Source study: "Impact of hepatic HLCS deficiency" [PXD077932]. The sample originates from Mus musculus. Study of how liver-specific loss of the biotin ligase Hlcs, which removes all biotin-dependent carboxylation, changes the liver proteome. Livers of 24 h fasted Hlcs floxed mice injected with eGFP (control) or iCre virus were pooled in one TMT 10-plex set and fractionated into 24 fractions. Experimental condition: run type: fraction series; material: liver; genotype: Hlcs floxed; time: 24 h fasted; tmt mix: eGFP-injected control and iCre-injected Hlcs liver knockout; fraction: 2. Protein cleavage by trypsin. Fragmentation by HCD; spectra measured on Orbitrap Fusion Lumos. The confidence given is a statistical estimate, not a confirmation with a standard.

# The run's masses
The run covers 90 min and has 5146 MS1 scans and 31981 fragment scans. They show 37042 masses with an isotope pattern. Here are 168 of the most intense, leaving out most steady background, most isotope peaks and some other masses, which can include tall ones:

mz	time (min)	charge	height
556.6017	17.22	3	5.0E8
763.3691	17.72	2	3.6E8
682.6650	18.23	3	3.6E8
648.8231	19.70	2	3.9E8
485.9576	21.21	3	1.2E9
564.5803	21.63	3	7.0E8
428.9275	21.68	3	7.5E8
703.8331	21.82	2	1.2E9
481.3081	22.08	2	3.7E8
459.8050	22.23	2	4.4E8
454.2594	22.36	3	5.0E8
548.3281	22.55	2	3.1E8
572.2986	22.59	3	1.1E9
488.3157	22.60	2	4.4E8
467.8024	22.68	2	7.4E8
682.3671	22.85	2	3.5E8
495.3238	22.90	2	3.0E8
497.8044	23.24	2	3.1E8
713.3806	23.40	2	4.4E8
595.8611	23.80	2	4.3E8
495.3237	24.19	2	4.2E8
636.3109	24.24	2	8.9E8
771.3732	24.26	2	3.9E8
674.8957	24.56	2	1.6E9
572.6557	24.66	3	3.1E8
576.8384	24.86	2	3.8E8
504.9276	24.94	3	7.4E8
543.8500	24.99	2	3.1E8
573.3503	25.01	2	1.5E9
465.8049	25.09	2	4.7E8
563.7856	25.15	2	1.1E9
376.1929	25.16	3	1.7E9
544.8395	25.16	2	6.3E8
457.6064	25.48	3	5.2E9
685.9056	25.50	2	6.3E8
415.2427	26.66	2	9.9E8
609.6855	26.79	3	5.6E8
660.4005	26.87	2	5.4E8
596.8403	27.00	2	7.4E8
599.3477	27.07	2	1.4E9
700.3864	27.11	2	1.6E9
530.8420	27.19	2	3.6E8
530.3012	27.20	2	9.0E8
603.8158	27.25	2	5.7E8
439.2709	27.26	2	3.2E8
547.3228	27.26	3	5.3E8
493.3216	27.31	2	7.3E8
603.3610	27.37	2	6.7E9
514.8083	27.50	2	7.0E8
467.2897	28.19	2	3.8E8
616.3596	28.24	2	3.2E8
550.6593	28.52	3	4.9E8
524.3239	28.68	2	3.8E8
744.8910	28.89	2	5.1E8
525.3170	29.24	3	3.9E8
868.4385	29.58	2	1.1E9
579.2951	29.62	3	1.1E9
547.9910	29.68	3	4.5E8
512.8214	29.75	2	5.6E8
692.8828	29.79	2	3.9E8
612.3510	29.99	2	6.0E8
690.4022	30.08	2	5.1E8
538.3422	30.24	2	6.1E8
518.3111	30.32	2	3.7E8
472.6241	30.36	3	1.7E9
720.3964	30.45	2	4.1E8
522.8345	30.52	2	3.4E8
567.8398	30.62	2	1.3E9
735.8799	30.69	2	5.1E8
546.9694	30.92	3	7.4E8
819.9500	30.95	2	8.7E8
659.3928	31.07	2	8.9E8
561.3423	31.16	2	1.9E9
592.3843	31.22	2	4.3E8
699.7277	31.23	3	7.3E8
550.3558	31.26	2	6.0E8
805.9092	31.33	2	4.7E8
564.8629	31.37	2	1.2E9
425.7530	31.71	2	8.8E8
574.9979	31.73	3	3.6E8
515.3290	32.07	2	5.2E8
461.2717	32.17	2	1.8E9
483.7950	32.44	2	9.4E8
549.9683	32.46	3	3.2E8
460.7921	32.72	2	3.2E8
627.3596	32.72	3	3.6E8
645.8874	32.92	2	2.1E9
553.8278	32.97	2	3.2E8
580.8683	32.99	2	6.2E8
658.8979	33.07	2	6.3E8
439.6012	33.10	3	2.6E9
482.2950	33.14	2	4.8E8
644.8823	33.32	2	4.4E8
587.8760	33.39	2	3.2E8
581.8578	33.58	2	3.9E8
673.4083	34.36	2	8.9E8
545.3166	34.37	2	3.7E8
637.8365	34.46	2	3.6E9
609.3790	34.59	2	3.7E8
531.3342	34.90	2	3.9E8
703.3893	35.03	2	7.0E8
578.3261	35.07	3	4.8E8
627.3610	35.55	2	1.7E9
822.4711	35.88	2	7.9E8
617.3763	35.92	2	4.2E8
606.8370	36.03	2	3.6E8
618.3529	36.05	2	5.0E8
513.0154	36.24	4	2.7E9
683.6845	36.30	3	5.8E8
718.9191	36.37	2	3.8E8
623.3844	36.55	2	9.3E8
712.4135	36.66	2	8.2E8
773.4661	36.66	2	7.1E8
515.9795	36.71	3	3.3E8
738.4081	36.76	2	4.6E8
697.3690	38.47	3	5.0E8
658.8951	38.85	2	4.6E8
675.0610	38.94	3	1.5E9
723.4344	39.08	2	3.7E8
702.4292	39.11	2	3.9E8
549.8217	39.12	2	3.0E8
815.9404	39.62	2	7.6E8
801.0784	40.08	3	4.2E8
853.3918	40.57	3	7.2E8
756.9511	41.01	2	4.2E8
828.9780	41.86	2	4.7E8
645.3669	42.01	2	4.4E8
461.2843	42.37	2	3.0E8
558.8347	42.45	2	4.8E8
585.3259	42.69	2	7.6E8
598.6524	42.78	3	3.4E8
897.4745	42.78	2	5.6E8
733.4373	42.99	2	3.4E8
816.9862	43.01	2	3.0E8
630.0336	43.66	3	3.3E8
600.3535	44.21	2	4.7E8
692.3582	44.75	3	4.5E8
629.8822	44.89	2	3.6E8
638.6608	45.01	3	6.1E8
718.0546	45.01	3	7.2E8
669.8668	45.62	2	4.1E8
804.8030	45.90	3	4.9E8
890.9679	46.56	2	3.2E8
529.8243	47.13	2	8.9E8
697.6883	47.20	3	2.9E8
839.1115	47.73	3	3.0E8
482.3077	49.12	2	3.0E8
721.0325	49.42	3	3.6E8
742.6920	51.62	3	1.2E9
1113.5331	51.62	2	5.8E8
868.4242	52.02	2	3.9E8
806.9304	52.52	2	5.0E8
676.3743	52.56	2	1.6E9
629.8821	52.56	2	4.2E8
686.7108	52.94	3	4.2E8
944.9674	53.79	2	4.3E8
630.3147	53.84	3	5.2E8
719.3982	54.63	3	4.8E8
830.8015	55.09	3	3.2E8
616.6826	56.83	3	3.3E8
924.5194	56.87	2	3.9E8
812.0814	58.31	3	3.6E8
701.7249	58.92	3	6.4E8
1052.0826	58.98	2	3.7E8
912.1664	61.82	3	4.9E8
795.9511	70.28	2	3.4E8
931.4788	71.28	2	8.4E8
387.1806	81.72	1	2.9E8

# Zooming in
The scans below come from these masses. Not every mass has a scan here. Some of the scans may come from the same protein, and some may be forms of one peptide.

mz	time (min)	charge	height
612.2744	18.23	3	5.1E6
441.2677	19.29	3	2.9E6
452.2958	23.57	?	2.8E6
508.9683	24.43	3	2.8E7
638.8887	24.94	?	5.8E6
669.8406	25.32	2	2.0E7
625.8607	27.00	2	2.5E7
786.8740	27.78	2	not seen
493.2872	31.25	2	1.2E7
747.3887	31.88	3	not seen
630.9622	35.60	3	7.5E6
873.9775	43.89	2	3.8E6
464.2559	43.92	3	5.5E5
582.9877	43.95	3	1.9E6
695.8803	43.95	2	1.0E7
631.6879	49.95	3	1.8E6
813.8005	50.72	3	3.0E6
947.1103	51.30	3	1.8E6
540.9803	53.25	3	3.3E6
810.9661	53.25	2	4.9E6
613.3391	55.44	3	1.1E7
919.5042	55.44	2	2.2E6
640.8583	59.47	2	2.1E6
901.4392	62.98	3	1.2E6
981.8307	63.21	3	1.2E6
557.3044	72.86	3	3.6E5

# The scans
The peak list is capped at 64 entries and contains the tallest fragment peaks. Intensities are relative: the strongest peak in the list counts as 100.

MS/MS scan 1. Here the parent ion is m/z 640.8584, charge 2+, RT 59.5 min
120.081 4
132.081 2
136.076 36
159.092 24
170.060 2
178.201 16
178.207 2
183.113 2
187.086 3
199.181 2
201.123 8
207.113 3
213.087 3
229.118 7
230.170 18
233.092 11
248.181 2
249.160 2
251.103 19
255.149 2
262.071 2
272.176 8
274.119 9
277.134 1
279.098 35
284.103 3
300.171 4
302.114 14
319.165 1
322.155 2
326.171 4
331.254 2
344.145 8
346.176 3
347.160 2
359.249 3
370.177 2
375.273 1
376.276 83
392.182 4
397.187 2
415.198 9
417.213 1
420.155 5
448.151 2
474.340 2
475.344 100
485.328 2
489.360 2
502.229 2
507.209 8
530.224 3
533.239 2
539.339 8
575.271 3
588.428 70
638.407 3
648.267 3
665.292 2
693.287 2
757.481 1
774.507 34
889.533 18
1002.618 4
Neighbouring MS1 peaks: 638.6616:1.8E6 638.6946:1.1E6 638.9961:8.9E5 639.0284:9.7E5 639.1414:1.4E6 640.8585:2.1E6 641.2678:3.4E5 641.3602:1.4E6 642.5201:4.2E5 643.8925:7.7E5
Labelled peaks:
136.076  Y immonium
159.092  W immonium
201.123  int(DL-CO)
229.118  int(DL)
230.170  tag ion
251.103  a2
272.176  int(WL-CO)
274.119  int(DW-CO)
279.098  b2
300.171  int(WL)
302.114  int(DW)
344.145  int(DLD)
359.249  y1-NH3
376.276  y1
392.182  b3
415.198  int(LDW)
475.344  y2
507.209  b4
530.224  int(DLDW)
588.428  y3
665.292  a5
693.287  b5
757.481  y4-NH3
774.507  y4
889.533  y5
1002.618  y6
Ranking:
  YDLDWLVK(+229.16) | 99%
Protein: Trimethyllysine dioxygenase, mitochondrial (Tmlhe, Q91ZE0)

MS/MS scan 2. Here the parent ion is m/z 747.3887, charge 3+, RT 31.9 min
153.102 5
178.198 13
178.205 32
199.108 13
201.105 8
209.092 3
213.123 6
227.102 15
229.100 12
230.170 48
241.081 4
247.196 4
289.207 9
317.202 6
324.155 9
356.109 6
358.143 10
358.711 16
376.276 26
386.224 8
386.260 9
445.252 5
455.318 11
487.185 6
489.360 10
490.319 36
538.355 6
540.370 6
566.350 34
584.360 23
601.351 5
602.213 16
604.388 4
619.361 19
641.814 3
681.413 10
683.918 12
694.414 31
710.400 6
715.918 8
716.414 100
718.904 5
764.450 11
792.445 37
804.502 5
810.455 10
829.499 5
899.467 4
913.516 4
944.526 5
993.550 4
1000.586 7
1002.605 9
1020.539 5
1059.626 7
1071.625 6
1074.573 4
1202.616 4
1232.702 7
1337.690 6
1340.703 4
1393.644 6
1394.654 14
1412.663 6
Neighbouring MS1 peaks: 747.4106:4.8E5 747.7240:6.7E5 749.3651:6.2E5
Labelled peaks:
199.108  a2
201.105  int(PM-CO)
209.092  b2-H2O
227.102  b2
229.100  int(PM)
230.170  tag ion
324.155  int(PEP)
358.143  int(EPM)
358.711  y4 2+
376.276  y1
445.252  b6-H2O 2+
455.318  int(PK(+229.16))
487.185  int(EPME)
490.319  y2
566.350  b3-H2O
584.360  b3
601.351  y3-H2O
602.213  int(PMEED)
619.361  y3
681.413  b4
716.414  y4
792.445  b5-H2O
810.455  b5
829.499  y5
944.526  y6
1020.539  b7-H2O
1202.616  y8
1393.644  b10-H2O
Ranking:
  EPK(+229.16)PEPMEEDLPENK(+229.16) | 99%
Protein: Stress-induced-phosphoprotein 1 (Stip1, Q60864)

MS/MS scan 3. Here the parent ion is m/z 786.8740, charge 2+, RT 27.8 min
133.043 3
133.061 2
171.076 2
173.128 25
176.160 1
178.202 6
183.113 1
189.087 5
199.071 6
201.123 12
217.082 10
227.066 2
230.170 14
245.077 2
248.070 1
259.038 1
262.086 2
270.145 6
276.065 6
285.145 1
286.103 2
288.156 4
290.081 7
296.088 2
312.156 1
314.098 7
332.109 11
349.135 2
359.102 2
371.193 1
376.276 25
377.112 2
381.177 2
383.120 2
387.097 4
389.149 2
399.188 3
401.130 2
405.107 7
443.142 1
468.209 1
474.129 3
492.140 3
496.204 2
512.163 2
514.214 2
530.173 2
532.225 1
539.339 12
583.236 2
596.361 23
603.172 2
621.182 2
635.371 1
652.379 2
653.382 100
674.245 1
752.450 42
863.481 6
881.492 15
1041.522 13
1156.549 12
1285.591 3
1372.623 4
Labelled peaks:
133.043  C(cam) immonium
173.128  a2
183.113  b2-H2O
189.087  int(SE-CO)
199.071  int(SE-H2O)
201.123  b2
217.082  int(SE)
227.066  int(ED-H2O)
230.170  tag ion
245.077  int(ED)
248.070  int(DC(+57.02)-CO)
262.086  int(C(+57.02)E-CO)
270.145  b3-H2O
276.065  int(DC(+57.02))
288.156  b3
290.081  int(C(+57.02)E)
314.098  int(SED-H2O)
332.109  int(SED)
376.276  y1
387.097  int(EDC(+57.02)-H2O)
389.149  int(C(+57.02)EV)
399.188  b4-H2O
405.107  int(EDC(+57.02))
492.140  int(SEDC(+57.02))
514.214  b5-H2O
532.225  b5
539.339  y2
596.361  y3
635.371  y4-H2O
653.382  y4
674.245  b6-H2O
752.450  y5
863.481  y6-H2O
881.492  y6
1041.522  y7
1156.549  y8
1285.591  y9
1372.623  y10
Ranking:
  SLSEDC(+57.02)EVGGYK(+229.16) | 99%
Protein: Cytochrome P450 4V2 (Cyp4v2, Q9DBW0)

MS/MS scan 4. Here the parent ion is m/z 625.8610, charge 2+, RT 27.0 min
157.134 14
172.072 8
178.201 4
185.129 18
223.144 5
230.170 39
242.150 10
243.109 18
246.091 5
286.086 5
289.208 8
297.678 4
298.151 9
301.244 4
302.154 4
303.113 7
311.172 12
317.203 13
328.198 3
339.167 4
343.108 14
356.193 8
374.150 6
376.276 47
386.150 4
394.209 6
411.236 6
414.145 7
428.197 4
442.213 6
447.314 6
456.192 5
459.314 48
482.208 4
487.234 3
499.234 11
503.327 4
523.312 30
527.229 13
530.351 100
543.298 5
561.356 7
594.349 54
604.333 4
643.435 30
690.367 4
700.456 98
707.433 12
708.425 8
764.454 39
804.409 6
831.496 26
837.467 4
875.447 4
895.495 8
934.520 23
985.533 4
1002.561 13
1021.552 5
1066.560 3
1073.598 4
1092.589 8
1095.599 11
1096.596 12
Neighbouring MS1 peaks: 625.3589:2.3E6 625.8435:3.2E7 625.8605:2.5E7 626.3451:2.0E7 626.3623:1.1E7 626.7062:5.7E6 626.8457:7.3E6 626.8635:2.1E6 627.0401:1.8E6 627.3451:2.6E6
Labelled peaks:
230.170  tag ion
289.208  a1
317.203  b1
376.276  y1
447.314  y2
543.298  b3
561.356  y3
690.367  b4
708.425  y4
804.409  b5
837.467  y5
875.447  b6
934.520  y6
Ranking:
  (+229.16)-SPEFNAK(+229.16) | 90%
Protein: Lysosomal alpha-mannosidase (Man2b1, O09159)

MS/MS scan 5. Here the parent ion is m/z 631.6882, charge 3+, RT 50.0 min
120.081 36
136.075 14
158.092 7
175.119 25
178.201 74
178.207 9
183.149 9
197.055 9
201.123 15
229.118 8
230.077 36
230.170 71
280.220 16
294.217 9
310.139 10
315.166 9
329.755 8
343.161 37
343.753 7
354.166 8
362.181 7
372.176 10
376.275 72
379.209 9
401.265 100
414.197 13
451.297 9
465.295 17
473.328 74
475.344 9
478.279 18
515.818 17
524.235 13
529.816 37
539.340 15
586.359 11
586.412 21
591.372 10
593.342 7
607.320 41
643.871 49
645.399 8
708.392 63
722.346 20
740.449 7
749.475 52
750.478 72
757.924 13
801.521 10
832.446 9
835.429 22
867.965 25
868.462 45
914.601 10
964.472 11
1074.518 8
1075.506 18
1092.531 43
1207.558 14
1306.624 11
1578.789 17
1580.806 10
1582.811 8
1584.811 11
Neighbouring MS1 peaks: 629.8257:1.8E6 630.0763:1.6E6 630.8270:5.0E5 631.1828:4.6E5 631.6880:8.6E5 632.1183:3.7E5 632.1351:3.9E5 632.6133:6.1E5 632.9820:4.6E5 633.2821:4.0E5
Labelled peaks:
120.081  F immonium
158.092  y1-NH3
175.119  y1
201.123  int(LD-CO)
229.118  int(LD)
230.170  tag ion
294.217  b1 2+
343.161  int(VDQ)
343.753  b2 2+
362.181  y3-NH3
379.209  y3
401.265  b3 2+
465.295  b4 2+
478.279  y4
529.816  b5 2+
586.359  b6 2+
607.320  y5
643.871  b7 2+
708.392  b8 2+
722.346  y6
757.924  b9 2+
801.521  b3
835.429  y7
964.472  y8
1074.518  y9-H2O
1075.506  y9-NH3
1092.531  y9
1207.558  y10
1306.624  y11
Ranking:
  (+229.16)-K(+229.16)VDQELDEVFGR | 99%
Protein: Cytochrome P450 4V2 (Cyp4v2, Q9DBW0)

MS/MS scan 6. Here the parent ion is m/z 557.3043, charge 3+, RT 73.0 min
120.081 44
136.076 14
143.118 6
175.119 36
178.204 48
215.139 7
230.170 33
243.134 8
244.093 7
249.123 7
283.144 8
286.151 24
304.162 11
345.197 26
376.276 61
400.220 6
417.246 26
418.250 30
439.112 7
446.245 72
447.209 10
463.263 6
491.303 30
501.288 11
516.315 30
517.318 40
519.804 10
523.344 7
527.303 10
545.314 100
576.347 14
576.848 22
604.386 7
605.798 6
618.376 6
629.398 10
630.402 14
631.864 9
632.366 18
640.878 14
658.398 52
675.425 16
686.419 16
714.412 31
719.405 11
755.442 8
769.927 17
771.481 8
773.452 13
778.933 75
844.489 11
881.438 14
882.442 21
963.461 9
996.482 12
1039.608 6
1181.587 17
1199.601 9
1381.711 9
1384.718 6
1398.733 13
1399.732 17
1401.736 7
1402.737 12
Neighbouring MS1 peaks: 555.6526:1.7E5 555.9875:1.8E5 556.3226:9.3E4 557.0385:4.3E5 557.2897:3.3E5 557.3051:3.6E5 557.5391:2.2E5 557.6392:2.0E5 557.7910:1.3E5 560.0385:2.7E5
Labelled peaks: no assignments
Ranking: no confident match

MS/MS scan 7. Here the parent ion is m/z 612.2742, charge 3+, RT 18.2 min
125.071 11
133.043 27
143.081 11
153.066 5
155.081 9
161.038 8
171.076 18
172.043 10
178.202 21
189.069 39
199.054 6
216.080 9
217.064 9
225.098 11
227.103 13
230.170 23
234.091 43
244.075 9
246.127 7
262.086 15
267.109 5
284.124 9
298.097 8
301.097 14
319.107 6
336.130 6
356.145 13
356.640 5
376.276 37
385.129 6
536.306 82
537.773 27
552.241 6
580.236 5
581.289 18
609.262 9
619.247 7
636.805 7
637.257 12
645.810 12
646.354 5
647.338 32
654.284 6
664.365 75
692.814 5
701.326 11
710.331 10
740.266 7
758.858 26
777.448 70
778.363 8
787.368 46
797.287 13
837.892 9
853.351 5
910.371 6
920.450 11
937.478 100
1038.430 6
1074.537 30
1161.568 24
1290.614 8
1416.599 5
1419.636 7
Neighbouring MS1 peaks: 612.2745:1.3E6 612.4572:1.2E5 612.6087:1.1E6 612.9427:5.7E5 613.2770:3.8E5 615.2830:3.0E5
Labelled peaks:
133.043  a1
155.081  int(GP)
225.098  int(SH)
227.103  int(PE)
230.170  tag ion
234.091  a2
244.075  b2-H2O
262.086  b2
284.124  int(GPE)
298.097  int(HC(+57.02))
301.097  b3-H2O
319.107  b3
356.145  int(PEE)
376.276  y1
385.129  int(SHC(+57.02))
536.306  y2
537.773  y6 2+
580.236  int(PEESH)
581.289  y7 2+
636.805  y8-H2O 2+
645.810  y8 2+
646.354  y3-H2O
647.338  y3-NH3
664.365  y3
701.326  y9-H2O 2+
710.331  y9 2+
740.266  int(PEESHC(+57.02))
758.858  y10 2+
777.448  y4
778.363  y11-H2O 2+
787.368  y11 2+
837.892  y12 2+
920.450  y5-NH3
937.478  y5
1074.537  y6
1161.568  y7
1290.614  y8
Ranking:
  C(+57.02)TGPEESHC(+57.02)LQC(+57.02)K(+229.16) | 99%
Protein: Protein disulfide isomerase Creld1 (Creld1, Q91XD7)

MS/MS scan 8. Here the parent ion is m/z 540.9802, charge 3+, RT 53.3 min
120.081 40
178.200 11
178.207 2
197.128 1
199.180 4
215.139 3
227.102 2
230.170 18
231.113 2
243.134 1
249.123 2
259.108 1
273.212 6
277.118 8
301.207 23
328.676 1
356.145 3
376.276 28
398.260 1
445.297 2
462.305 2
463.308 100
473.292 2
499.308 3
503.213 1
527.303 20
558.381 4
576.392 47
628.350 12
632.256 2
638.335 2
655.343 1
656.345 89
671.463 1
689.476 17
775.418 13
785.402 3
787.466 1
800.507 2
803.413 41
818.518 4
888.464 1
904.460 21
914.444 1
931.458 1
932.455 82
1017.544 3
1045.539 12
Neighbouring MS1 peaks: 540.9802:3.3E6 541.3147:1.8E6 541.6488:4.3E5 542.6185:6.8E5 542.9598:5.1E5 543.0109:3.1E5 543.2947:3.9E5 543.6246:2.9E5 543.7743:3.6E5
Labelled peaks:
120.081  F immonium
215.139  int(EL-CO)
227.102  int(PE)
230.170  tag ion
243.134  int(EL)
249.123  int(EF-CO)
259.108  int(EF-H2O)
273.212  a1
277.118  int(EF)
301.207  b1
356.145  int(PEE)
376.276  y1
398.260  b2
445.297  y2-H2O
463.308  y2
499.308  a3
503.213  int(PEEF)
527.303  b3
558.381  y3-H2O
576.392  y3
628.350  a4
632.256  int(PEEFE)
638.335  b4-H2O
656.345  b4
671.463  y4-H2O
689.476  y4
775.418  a5
785.402  b5-H2O
800.507  y5-H2O
803.413  b5
818.518  y5
904.460  a6
914.444  b6-H2O
932.455  b6
1017.544  a7
1045.539  b7
Ranking:
  (+229.16)-APEEFELLSK(+229.16) | 99%
Protein: Trimethyllysine dioxygenase, mitochondrial (Tmlhe, Q91ZE0)

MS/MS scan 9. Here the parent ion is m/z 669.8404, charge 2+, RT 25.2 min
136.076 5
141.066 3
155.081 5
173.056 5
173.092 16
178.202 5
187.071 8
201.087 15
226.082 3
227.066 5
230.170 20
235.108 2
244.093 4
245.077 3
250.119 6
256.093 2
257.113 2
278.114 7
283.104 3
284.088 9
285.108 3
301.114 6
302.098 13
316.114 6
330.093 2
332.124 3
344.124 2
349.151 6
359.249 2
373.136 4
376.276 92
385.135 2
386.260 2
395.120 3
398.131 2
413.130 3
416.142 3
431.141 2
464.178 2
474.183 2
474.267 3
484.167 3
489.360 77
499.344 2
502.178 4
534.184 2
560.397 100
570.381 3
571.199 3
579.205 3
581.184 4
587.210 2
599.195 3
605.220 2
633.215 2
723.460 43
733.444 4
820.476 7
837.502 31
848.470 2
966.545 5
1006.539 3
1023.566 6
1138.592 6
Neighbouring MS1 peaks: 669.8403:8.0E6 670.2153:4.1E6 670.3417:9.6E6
Labelled peaks:
136.076  Y immonium
173.056  int(DG)
173.092  a2
187.071  int(GE)
201.087  b2
226.082  int(EN-H2O)
227.066  int(ED-H2O)
230.170  tag ion
235.108  int(YA)
244.093  int(EN)
245.077  int(ED)
250.119  int(NY-CO)
278.114  int(NY)
283.104  int(GEN-H2O)
284.088  int(EDG-H2O)
301.114  int(GEN)
302.098  int(EDG)
316.114  b3
349.151  int(NYA)
359.249  y1-NH3
373.136  b4
376.276  y1
416.142  int(DGEN)
431.141  int(EDGE)
464.178  int(GENY)
474.183  a5
484.167  b5-H2O
489.360  y2
502.178  b5
560.397  y3
599.195  b6-NH3
723.460  y4
820.476  y5-NH3
837.502  y5
966.545  y6
1006.539  y7-NH3
1023.566  y7
1138.592  y8
Ranking:
  AEDGENYAIK(+229.16) | 99%
Protein: Tubulin-specific chaperone A (Tbca, P48428)

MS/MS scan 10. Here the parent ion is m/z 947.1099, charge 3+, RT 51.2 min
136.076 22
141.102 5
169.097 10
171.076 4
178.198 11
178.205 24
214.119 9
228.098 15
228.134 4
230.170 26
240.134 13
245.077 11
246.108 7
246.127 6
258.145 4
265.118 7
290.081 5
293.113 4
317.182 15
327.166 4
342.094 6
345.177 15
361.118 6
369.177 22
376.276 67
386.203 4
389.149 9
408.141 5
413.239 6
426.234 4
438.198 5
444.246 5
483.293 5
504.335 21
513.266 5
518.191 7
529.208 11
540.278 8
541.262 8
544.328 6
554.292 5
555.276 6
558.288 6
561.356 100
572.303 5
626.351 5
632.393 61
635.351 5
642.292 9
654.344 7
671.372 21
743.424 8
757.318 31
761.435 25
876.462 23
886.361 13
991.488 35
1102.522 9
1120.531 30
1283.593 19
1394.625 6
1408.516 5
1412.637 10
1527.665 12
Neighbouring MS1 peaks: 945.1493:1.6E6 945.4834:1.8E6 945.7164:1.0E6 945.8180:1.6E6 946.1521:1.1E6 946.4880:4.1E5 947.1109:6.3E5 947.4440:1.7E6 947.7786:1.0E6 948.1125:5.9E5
Labelled peaks:
136.076  Y immonium
141.102  int(PA-CO)
169.097  int(PA)
171.076  b2-H2O
214.119  int(VN)
228.098  b3-H2O
228.134  int(NI)
230.170  tag ion
240.134  int(PAA)
245.077  int(DE)
246.108  b3
258.145  int(TGV)
265.118  int(EY-CO)
290.081  int(EC(+57.02))
293.113  int(EY)
317.182  a4
327.166  b4-H2O
345.177  b4
361.118  int(AEC(+57.02))
369.177  int(PAAE)
376.276  y1
389.149  int(C(+57.02)LD)
408.141  int(DEY)
426.234  b5-H2O
444.246  b5
504.335  y2
518.191  int(EC(+57.02)LD)
529.208  int(PAAEC(+57.02))
540.278  b6-H2O
541.262  b6-NH3
544.328  y3-NH3
558.288  b6
561.356  y3
632.393  y4
642.292  int(PAAEC(+57.02)L)
654.344  b7-NH3
671.372  b7
743.424  y5-H2O
761.435  y5
876.462  y6
991.488  y7
1102.522  y8-H2O
1120.531  y8
1283.593  y9
1394.625  y10-H2O
1412.637  y10
1527.665  y11
Ranking:
  STGVVNIPAAEC(+57.02)LDEYEDDEAGQK(+229.16) | 99%
Protein: PRKC apoptosis WT1 regulator protein (Pawr, Q925B0)

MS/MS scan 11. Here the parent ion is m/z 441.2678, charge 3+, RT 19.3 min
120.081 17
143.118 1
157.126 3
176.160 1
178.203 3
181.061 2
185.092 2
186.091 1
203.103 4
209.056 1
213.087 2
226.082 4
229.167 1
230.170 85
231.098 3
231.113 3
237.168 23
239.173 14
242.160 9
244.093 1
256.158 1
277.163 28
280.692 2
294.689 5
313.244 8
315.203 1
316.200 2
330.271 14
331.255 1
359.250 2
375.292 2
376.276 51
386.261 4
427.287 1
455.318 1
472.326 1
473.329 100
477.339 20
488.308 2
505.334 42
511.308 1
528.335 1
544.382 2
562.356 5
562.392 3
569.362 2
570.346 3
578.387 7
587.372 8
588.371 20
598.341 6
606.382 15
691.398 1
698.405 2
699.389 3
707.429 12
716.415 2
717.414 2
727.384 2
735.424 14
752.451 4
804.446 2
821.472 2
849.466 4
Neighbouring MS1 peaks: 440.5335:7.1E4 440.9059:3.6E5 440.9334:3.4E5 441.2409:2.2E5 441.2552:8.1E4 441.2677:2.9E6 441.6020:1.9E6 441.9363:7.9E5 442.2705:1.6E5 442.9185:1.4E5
Labelled peaks:
120.081  F immonium
203.103  int(TE-CO)
213.087  int(TE-H2O)
226.082  int(EN-H2O)
230.170  tag ion
231.098  int(TE)
237.168  y2 2+
244.093  int(EN)
294.689  b3-H2O 2+
330.271  a1
359.250  y1-NH3
376.276  y1
455.318  y2-H2O
473.329  y2
477.339  a2
488.308  b2-NH3
505.334  b2
569.362  y3-H2O
570.346  y3-NH3
578.387  a3
587.372  y3
588.371  b3-H2O
606.382  b3
698.405  y4-H2O
699.389  y4-NH3
707.429  a4
716.415  y4
717.414  b4-H2O
735.424  b4
821.472  a5
849.466  b5
Ranking:
  K(+229.16)FTENPK(+229.16) | 75%
Protein: Hydroxyacyl-coenzyme A dehydrogenase, mitochondrial (Hadh, Q61425), if the peptide is right

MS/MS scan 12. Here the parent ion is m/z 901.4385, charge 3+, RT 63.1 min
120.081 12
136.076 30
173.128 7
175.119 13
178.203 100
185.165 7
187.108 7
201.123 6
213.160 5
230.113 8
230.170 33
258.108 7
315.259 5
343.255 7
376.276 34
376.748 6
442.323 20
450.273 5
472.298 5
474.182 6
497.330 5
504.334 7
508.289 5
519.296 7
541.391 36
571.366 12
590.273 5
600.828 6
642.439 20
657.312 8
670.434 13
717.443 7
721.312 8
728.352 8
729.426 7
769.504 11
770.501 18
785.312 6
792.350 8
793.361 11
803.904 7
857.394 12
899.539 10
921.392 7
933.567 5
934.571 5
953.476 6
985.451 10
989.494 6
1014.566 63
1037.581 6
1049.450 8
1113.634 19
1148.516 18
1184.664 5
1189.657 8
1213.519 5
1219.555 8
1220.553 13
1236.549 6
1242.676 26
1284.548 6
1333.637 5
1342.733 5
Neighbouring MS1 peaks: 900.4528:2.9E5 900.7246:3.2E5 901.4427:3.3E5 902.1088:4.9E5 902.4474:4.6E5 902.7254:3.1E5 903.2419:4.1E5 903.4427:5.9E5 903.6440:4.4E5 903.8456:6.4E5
Labelled peaks:
136.076  Y immonium
175.119  y1
230.170  tag ion
315.259  a1
343.255  b1
442.323  b2
474.182  int(TQED)
541.391  b3
642.439  b4
721.312  y18 3+
770.501  b5
785.312  y6
792.350  y7-CH4SO
899.539  b6
921.392  y8-CH4SO
1014.566  b7
1049.450  y9-CH4SO
1113.634  b8
1242.676  b9
Ranking:
  (+229.16)-LVVTQEDVELAYQEAM(+15.99)MNM(+15.99)AR | 35%
  (+229.16)-LVVTQEDVELAYQEAMM(+15.99)NM(+15.99)AR | 30%
  (+229.16)-LVVTQEDVELAYQEAM(+15.99)M(+15.99)NMAR | 30%
Same sequence; the site is what is uncertain.
Protein: Selenide, water dikinase 1 (Sephs1, Q8BH69)

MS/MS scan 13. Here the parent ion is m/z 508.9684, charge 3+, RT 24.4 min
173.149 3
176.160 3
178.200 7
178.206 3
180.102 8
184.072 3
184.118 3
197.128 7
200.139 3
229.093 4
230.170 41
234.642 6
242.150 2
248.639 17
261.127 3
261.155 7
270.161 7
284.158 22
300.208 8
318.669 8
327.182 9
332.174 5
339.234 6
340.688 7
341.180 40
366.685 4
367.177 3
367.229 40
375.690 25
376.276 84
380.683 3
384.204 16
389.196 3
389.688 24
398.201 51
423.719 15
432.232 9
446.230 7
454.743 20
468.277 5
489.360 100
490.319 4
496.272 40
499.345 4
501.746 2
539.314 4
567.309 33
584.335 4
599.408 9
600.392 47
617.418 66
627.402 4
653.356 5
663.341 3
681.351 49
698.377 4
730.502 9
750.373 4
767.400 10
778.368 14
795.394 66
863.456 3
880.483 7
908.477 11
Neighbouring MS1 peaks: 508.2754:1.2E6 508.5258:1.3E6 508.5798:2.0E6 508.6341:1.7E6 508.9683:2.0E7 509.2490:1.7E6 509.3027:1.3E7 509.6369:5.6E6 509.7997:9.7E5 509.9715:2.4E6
Labelled peaks:
184.118  b1 2+
229.093  int(NN)
230.170  tag ion
242.150  int(LQ)
248.639  b2 2+
284.158  b3 2+
332.174  b4-H2O 2+
339.234  a1
341.180  b4 2+
367.229  b1
376.276  y1
389.196  b5-H2O 2+
389.688  b5-NH3 2+
398.201  b5 2+
446.230  b6-NH3 2+
454.743  b6 2+
468.277  a2
489.360  y2
496.272  b2
539.314  a3
567.309  b3
599.408  y3-H2O
600.392  y3-NH3
617.418  y3
653.356  a4
663.341  b4-H2O
681.351  b4
730.502  y4
767.400  a5
778.368  b5-NH3
795.394  b5
880.483  a6
908.477  b6
Ranking:
  (+229.16)-HEANNLQLK(+229.16) | 99%
Protein: Stress-induced-phosphoprotein 1 (Stip1, Q60864)

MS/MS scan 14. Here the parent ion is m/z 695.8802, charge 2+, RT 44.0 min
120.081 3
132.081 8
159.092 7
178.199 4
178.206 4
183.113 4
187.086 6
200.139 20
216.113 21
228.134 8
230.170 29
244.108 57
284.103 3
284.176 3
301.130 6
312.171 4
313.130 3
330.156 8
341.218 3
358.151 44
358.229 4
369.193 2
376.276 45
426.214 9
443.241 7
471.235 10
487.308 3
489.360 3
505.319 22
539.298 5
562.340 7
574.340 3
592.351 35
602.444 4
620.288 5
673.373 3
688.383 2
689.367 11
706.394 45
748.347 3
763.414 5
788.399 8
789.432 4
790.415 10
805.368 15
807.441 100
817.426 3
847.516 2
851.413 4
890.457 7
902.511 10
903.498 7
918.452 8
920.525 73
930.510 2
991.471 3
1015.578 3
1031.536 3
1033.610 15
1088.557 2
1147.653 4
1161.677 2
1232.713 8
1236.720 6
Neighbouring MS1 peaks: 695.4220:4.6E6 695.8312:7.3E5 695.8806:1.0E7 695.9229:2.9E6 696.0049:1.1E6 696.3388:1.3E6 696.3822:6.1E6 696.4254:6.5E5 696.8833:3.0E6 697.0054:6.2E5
Labelled peaks:
159.092  W immonium
200.139  int(NI-CO)
216.113  a2
228.134  int(NI)
230.170  tag ion
244.108  b2
301.130  int(WN)
330.156  a3
341.218  int(NIL)
358.151  b3
376.276  y1
443.241  a4
471.235  b4
487.308  y2-H2O
505.319  y2
574.340  y3-H2O
592.351  y3
688.383  y4-H2O
689.367  y4-NH3
706.394  y4
789.432  y5-H2O
790.415  y5-NH3
807.441  y5
902.511  y6-H2O
903.498  y6-NH3
920.525  y6
1033.610  y7
1147.653  y8
Ranking:
  GWNILTNSEK(+229.16) | 99%
Protein: NADH-ubiquinone oxidoreductase 75 kDa subunit, mitochondrial (Ndufs1, Q91VD9)

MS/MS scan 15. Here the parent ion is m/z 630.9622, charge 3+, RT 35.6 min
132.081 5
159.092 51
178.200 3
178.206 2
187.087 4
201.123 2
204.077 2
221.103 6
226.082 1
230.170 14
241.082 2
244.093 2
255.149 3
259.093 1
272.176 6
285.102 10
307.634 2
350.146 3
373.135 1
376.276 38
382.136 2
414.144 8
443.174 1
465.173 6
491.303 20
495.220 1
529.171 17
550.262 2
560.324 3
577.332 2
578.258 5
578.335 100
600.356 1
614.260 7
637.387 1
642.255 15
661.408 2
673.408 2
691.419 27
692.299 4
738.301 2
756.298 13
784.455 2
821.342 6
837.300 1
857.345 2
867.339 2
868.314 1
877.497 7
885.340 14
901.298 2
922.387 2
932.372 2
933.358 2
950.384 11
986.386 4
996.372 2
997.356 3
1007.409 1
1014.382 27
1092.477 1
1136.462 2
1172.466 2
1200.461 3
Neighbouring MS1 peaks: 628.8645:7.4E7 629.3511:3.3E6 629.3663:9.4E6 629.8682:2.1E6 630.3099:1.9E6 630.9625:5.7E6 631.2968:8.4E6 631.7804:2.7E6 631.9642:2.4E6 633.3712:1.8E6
Labelled peaks:
159.092  W immonium
201.123  int(IS)
221.103  b2-CH4SO
226.082  int(NE-H2O)
230.170  tag ion
241.082  int(EE-H2O)
244.093  int(NE)
259.093  int(EE)
285.102  b2
350.146  b3-CH4SO
373.135  int(NEE)
376.276  y1
382.136  int(HED)
414.144  b3
443.174  b7 2+
465.173  b4-CH4SO
491.303  y2
495.220  int(HEDI)
529.171  b4
560.324  y3-H2O
578.258  b5-CH4SO
578.335  y3
614.260  a5
642.255  b5
673.408  y4-H2O
691.419  y4
692.299  b6-CH4SO
756.298  b6
821.342  b7-CH4SO
857.345  a7
868.314  b7-NH3
877.497  y5
885.340  b7
950.384  b8-CH4SO
986.386  a8
996.372  b8-H2O
997.356  b8-NH3
1014.382  b8
1136.462  b9-CH4SO
1172.466  a9
1200.461  b9
Ranking:
  M(+15.99)HEDINEEWISDK(+229.16) | 95%
Protein: NADH-ubiquinone oxidoreductase 75 kDa subunit, mitochondrial (Ndufs1, Q91VD9)

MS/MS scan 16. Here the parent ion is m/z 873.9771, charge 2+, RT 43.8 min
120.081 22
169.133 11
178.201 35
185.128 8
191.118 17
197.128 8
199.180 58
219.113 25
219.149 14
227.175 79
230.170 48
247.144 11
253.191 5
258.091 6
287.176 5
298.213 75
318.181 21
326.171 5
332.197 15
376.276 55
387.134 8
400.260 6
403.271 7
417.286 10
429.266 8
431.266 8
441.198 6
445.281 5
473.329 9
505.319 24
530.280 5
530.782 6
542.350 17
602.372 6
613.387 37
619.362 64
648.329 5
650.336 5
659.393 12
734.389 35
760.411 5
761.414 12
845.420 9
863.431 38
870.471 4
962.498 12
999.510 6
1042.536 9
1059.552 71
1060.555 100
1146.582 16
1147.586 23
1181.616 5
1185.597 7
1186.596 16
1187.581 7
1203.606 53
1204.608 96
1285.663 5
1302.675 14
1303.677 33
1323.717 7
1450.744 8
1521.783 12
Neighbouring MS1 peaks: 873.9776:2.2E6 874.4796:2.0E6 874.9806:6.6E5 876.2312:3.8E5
Labelled peaks:
120.081  F immonium
169.133  int(PV-CO)
185.128  int(IA)
191.118  int(AF-CO)
197.128  int(PV)
199.180  a2
219.113  int(AF)
219.149  int(FV-CO)
227.175  b2
230.170  tag ion
247.144  int(FV)
298.213  b3
318.181  int(AFV)
326.171  int(PVE)
332.197  int(IAF)
376.276  y1
417.286  a4
431.266  int(IAFV)
441.198  int(PVED)
445.281  b4
505.319  y2
530.280  y7 2+
619.362  y3
734.389  y4
845.420  y5-H2O
863.431  y5
962.498  y6
1059.552  y7
1146.582  y8
1185.597  y9-H2O
1203.606  y9
1302.675  y10
Ranking:
  IIAFVGSPVEDNEK(+229.16) | 99%
Protein: 26S proteasome non-ATPase regulatory subunit 4 (Psmd4, O35226)

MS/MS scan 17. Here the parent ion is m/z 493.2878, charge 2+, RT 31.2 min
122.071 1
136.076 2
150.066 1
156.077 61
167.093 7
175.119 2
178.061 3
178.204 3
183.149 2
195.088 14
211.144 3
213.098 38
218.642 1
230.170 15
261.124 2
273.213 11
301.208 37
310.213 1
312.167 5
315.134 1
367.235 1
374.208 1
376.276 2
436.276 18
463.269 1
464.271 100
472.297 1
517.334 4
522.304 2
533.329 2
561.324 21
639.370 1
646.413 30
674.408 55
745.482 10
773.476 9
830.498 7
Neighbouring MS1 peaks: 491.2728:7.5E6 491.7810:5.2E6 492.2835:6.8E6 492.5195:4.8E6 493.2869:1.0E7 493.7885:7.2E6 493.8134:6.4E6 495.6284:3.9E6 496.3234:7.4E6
Labelled peaks:
136.076  Y immonium
156.077  y1
183.149  int(PL-CO)
195.088  y2-H2O
211.144  int(PL)
213.098  y2
230.170  tag ion
261.124  int(YP)
273.213  a1
301.208  b1
310.213  int(PLV)
312.167  y3
367.235  int(PLVG)
374.208  int(YPL)
436.276  a2
464.271  b2
522.304  y5
533.329  a3
561.324  b3
646.413  a4
674.408  b4
745.482  a5
773.476  b5
830.498  b6
Ranking:
  (+229.16)-AYPLVGH | 99%
Protein: Cytochrome P450 4V2 (Cyp4v2, Q9DBW0)

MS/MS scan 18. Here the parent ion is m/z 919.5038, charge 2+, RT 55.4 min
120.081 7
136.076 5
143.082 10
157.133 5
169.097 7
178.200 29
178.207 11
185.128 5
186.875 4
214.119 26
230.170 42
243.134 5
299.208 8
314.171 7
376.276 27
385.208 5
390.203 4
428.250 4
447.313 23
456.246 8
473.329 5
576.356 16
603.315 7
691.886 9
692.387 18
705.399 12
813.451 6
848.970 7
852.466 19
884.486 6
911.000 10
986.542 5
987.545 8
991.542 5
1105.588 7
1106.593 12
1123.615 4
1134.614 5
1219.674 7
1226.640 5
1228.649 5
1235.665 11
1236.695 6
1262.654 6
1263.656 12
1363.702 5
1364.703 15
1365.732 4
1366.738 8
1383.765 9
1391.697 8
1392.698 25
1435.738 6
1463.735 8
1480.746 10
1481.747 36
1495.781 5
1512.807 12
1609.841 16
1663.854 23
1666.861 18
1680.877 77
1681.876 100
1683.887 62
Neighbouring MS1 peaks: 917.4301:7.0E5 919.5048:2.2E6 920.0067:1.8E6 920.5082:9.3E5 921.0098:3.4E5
Labelled peaks:
120.081  F immonium
143.082  b2
214.119  b3
230.170  tag ion
314.171  int(ALE)
376.276  y1
385.208  int(AALE)
390.203  int(LEF)
428.250  a5
447.313  y2
456.246  b5
576.356  y3
603.315  b6
691.886  y9 2+
705.399  y4
852.466  y5
911.000  prec-NH3 2+
986.542  b9
991.542  y6-NH3
1105.588  y7-NH3
1262.654  b11
1363.702  a12
1365.732  y9-NH3
1391.697  b12
Ranking:
  AAALEFLNRFEEAK(+229.16) | 99%
Protein: Stress-induced-phosphoprotein 1 (Stip1, Q60864)

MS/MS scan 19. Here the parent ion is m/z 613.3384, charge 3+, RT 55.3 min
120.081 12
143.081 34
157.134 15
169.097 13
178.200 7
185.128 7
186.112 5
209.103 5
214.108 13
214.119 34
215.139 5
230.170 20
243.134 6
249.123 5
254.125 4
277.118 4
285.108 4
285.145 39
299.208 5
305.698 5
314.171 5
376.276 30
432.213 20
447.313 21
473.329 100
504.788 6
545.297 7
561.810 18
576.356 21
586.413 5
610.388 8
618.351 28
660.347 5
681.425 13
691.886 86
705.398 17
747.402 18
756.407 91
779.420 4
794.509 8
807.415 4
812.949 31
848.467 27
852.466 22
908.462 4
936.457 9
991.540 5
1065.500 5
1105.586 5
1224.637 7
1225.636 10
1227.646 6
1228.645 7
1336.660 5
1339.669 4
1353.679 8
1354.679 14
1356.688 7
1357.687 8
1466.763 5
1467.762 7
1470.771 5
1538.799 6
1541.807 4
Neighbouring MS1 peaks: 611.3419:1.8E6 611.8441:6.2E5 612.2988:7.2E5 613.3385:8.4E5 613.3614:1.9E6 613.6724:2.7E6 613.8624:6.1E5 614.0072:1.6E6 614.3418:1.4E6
Same neutral mass as scan 18, at another charge and at about the same time. Shared peaks include scan 18's b2, b3, y1, y2, y3, y4, y5 and y9 2+.
Labelled peaks:
120.081  F immonium
143.081  b2
157.134  int(AL-CO)
185.128  int(AL)
214.119  b3
215.139  int(LE-CO)
230.170  tag ion
243.134  int(LE)
249.123  int(EF-CO)
277.118  int(EF)
314.171  int(ALE)
376.276  y1
447.313  y2
504.788  y6 2+
561.810  y7 2+
576.356  y3
618.351  y8 2+
691.886  y9 2+
705.398  y4
747.402  y10-H2O 2+
756.407  y10 2+
812.949  y11 2+
848.467  y12 2+
852.466  y5
991.540  y6-NH3
1105.586  y7-NH3
Ranking:
  AAALEFLNRFEEAK(+229.16) | 99%
Protein: Stress-induced-phosphoprotein 1 (Stip1, Q60864)

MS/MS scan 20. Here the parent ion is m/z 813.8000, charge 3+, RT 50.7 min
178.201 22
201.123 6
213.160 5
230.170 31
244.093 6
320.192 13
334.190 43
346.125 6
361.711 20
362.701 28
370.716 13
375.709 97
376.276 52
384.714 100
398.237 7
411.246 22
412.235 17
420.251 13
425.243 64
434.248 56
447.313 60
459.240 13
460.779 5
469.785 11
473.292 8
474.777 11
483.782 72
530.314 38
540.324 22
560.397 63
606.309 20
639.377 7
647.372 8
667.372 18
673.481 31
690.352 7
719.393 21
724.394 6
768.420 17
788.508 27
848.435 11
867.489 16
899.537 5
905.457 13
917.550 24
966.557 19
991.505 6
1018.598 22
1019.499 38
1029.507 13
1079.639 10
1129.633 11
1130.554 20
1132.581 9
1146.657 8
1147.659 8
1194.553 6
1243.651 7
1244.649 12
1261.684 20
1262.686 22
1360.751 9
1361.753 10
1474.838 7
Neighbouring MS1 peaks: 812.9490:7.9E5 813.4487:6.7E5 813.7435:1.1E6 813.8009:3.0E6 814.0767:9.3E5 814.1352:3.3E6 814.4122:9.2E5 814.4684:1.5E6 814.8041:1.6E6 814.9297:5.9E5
Labelled peaks:
201.123  int(TV)
213.160  int(VL)
230.170  tag ion
244.093  int(DQ)
334.190  b5 2+
346.125  int(TED)
375.709  b6-H2O 2+
376.276  y1
384.714  b6 2+
425.243  b7-H2O 2+
434.248  b7 2+
447.313  y2
473.292  b3
474.777  b8-H2O 2+
483.782  b8 2+
530.314  b4
540.324  b9 2+
560.397  y3
639.377  a5
647.372  b11 2+
667.372  b5
673.481  y4
768.420  b6
788.508  y5
867.489  b7
899.537  y6-H2O
917.550  y6
966.557  b8
1018.598  y7
1079.639  b9
1129.633  y8-NH3
1146.657  y8
1147.659  y8 M+1
1244.649  y9-NH3
1261.684  y9
1262.686  y9 M+1
1360.751  y10
1361.753  y10 M+1
Ranking:
  (+229.16)-AATGHTVVLVDQTEDILAK(+229.16) | 99%
Protein: Hydroxyacyl-coenzyme A dehydrogenase, mitochondrial (Hadh, Q61425)

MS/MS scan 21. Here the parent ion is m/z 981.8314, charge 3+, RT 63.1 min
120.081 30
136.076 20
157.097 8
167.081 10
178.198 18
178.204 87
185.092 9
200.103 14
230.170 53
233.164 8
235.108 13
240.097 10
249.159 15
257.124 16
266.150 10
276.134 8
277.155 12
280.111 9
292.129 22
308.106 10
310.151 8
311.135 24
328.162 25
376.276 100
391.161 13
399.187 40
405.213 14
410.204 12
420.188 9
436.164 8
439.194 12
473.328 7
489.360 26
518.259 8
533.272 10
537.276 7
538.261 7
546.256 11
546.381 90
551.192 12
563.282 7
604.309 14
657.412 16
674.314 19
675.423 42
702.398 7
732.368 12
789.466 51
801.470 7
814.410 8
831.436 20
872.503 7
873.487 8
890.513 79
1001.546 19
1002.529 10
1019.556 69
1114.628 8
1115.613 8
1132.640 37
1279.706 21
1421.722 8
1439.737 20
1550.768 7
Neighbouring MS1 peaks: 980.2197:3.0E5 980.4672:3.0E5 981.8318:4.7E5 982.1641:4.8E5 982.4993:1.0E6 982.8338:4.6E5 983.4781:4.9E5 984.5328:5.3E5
Labelled peaks:
120.081  F immonium
136.076  Y immonium
157.097  int(PS-CO)
167.081  int(PS-H2O)
185.092  int(PS)
200.103  int(QA)
230.170  tag ion
249.159  a2
257.124  int(QQ)
276.134  int(FQ)
277.155  b2
280.111  int(C(+57.02)F-CO)
292.129  int(YQ)
308.106  int(C(+57.02)F)
328.162  int(QQA)
376.276  y1
391.161  int(DFQ)
399.187  int(PSVD)
405.213  b3
420.188  int(YQQ)
436.164  int(FQC(+57.02))
489.360  y2
533.272  b4
546.256  int(PSVDF)
546.381  y3
551.192  int(DFQC(+57.02))
604.309  b5
657.412  y4-H2O
674.314  int(PSVDFQ)
675.423  y4
732.368  b6
789.466  y5
814.410  b7-NH3
831.436  b7
872.503  y6-H2O
873.487  y6-NH3
890.513  y6
1001.546  y7-H2O
1002.529  y7-NH3
1019.556  y7
1114.628  y8-H2O
1115.613  y8-NH3
1132.640  y8
1279.706  y9
1421.722  y10-H2O
1439.737  y10
1550.768  y11-NH3
Ranking:
  LYQQAQVPSVDFQC(+57.02)FLETNEGLK(+229.16) | 99%
Protein: Trimethyllysine dioxygenase, mitochondrial (Tmlhe, Q91ZE0)

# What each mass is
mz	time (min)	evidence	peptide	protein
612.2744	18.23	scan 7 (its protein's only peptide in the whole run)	C(+57.02)TGPEESHC(+57.02)LQC(+57.02)K(+229.16)	Creld1 (rests on one peptide)
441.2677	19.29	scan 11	K(+229.16)FTENPK(+229.16) (uncertain)	Hadh, if the peptide is right
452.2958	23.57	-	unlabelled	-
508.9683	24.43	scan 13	(+229.16)-HEANNLQLK(+229.16)	Stip1
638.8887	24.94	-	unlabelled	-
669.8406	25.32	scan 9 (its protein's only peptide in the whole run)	AEDGENYAIK(+229.16)	Tbca (rests on one peptide)
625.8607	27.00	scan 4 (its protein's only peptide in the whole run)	(+229.16)-SPEFNAK(+229.16)	Man2b1 (rests on one peptide)
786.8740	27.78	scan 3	SLSEDC(+57.02)EVGGYK(+229.16)	Cyp4v2
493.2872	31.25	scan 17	(+229.16)-AYPLVGH	Cyp4v2
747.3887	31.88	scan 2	EPK(+229.16)PEPMEEDLPENK(+229.16)	Stip1
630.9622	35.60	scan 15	M(+15.99)HEDINEEWISDK(+229.16)	Ndufs1
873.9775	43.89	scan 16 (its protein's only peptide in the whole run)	IIAFVGSPVEDNEK(+229.16)	Psmd4 (rests on one peptide)
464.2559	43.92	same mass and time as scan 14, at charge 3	GWNILTNSEK(+229.16)	Ndufs1
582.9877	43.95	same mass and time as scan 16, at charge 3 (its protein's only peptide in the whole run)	IIAFVGSPVEDNEK(+229.16)	Psmd4 (rests on one peptide)
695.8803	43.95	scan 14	GWNILTNSEK(+229.16)	Ndufs1
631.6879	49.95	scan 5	(+229.16)-K(+229.16)VDQELDEVFGR	Cyp4v2
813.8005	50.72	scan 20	(+229.16)-AATGHTVVLVDQTEDILAK(+229.16)	Hadh
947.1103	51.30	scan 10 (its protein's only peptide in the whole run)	STGVVNIPAAEC(+57.02)LDEYEDDEAGQK(+229.16)	Pawr (rests on one peptide)
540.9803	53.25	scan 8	(+229.16)-APEEFELLSK(+229.16)	Tmlhe
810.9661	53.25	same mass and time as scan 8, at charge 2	(+229.16)-APEEFELLSK(+229.16)	Tmlhe
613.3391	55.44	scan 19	AAALEFLNRFEEAK(+229.16)	Stip1
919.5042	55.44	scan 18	AAALEFLNRFEEAK(+229.16)	Stip1
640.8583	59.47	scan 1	YDLDWLVK(+229.16)	Tmlhe
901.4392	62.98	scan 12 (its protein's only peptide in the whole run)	(+229.16)-LVVTQEDVELAYQEAM(+15.99)MNM(+15.99)AR (site uncertain)	Sephs1 (rests on one peptide)
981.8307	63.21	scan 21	LYQQAQVPSVDFQC(+57.02)FLETNEGLK(+229.16)	Tmlhe
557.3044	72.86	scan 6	unlabelled	-

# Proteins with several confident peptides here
- Scans 1, 8 and 21: 3 peptides of Trimethyllysine dioxygenase, mitochondrial (Tmlhe, Q91ZE0). These scans cover residues 128-135, 156-178 and 285-294 of its 421 residues.
- Scans 2, 13, 18 and 19: 3 peptides of Stress-induced-phosphoprotein 1 (Stip1, Q60864). These scans cover residues 79-92, 101-109 and 208-222 of its 543 residues.
- Scans 3, 5 and 17: 3 peptides of Cytochrome P450 4V2 (Cyp4v2, Q9DBW0). These scans cover residues 56-62, 354-365 and 401-412 of its 525 residues.
- Scans 14 and 15: 2 peptides of NADH-ubiquinone oxidoreductase 75 kDa subunit, mitochondrial (Ndufs1, Q91VD9). These scans cover residues 99-108 and 277-289 of its 727 residues.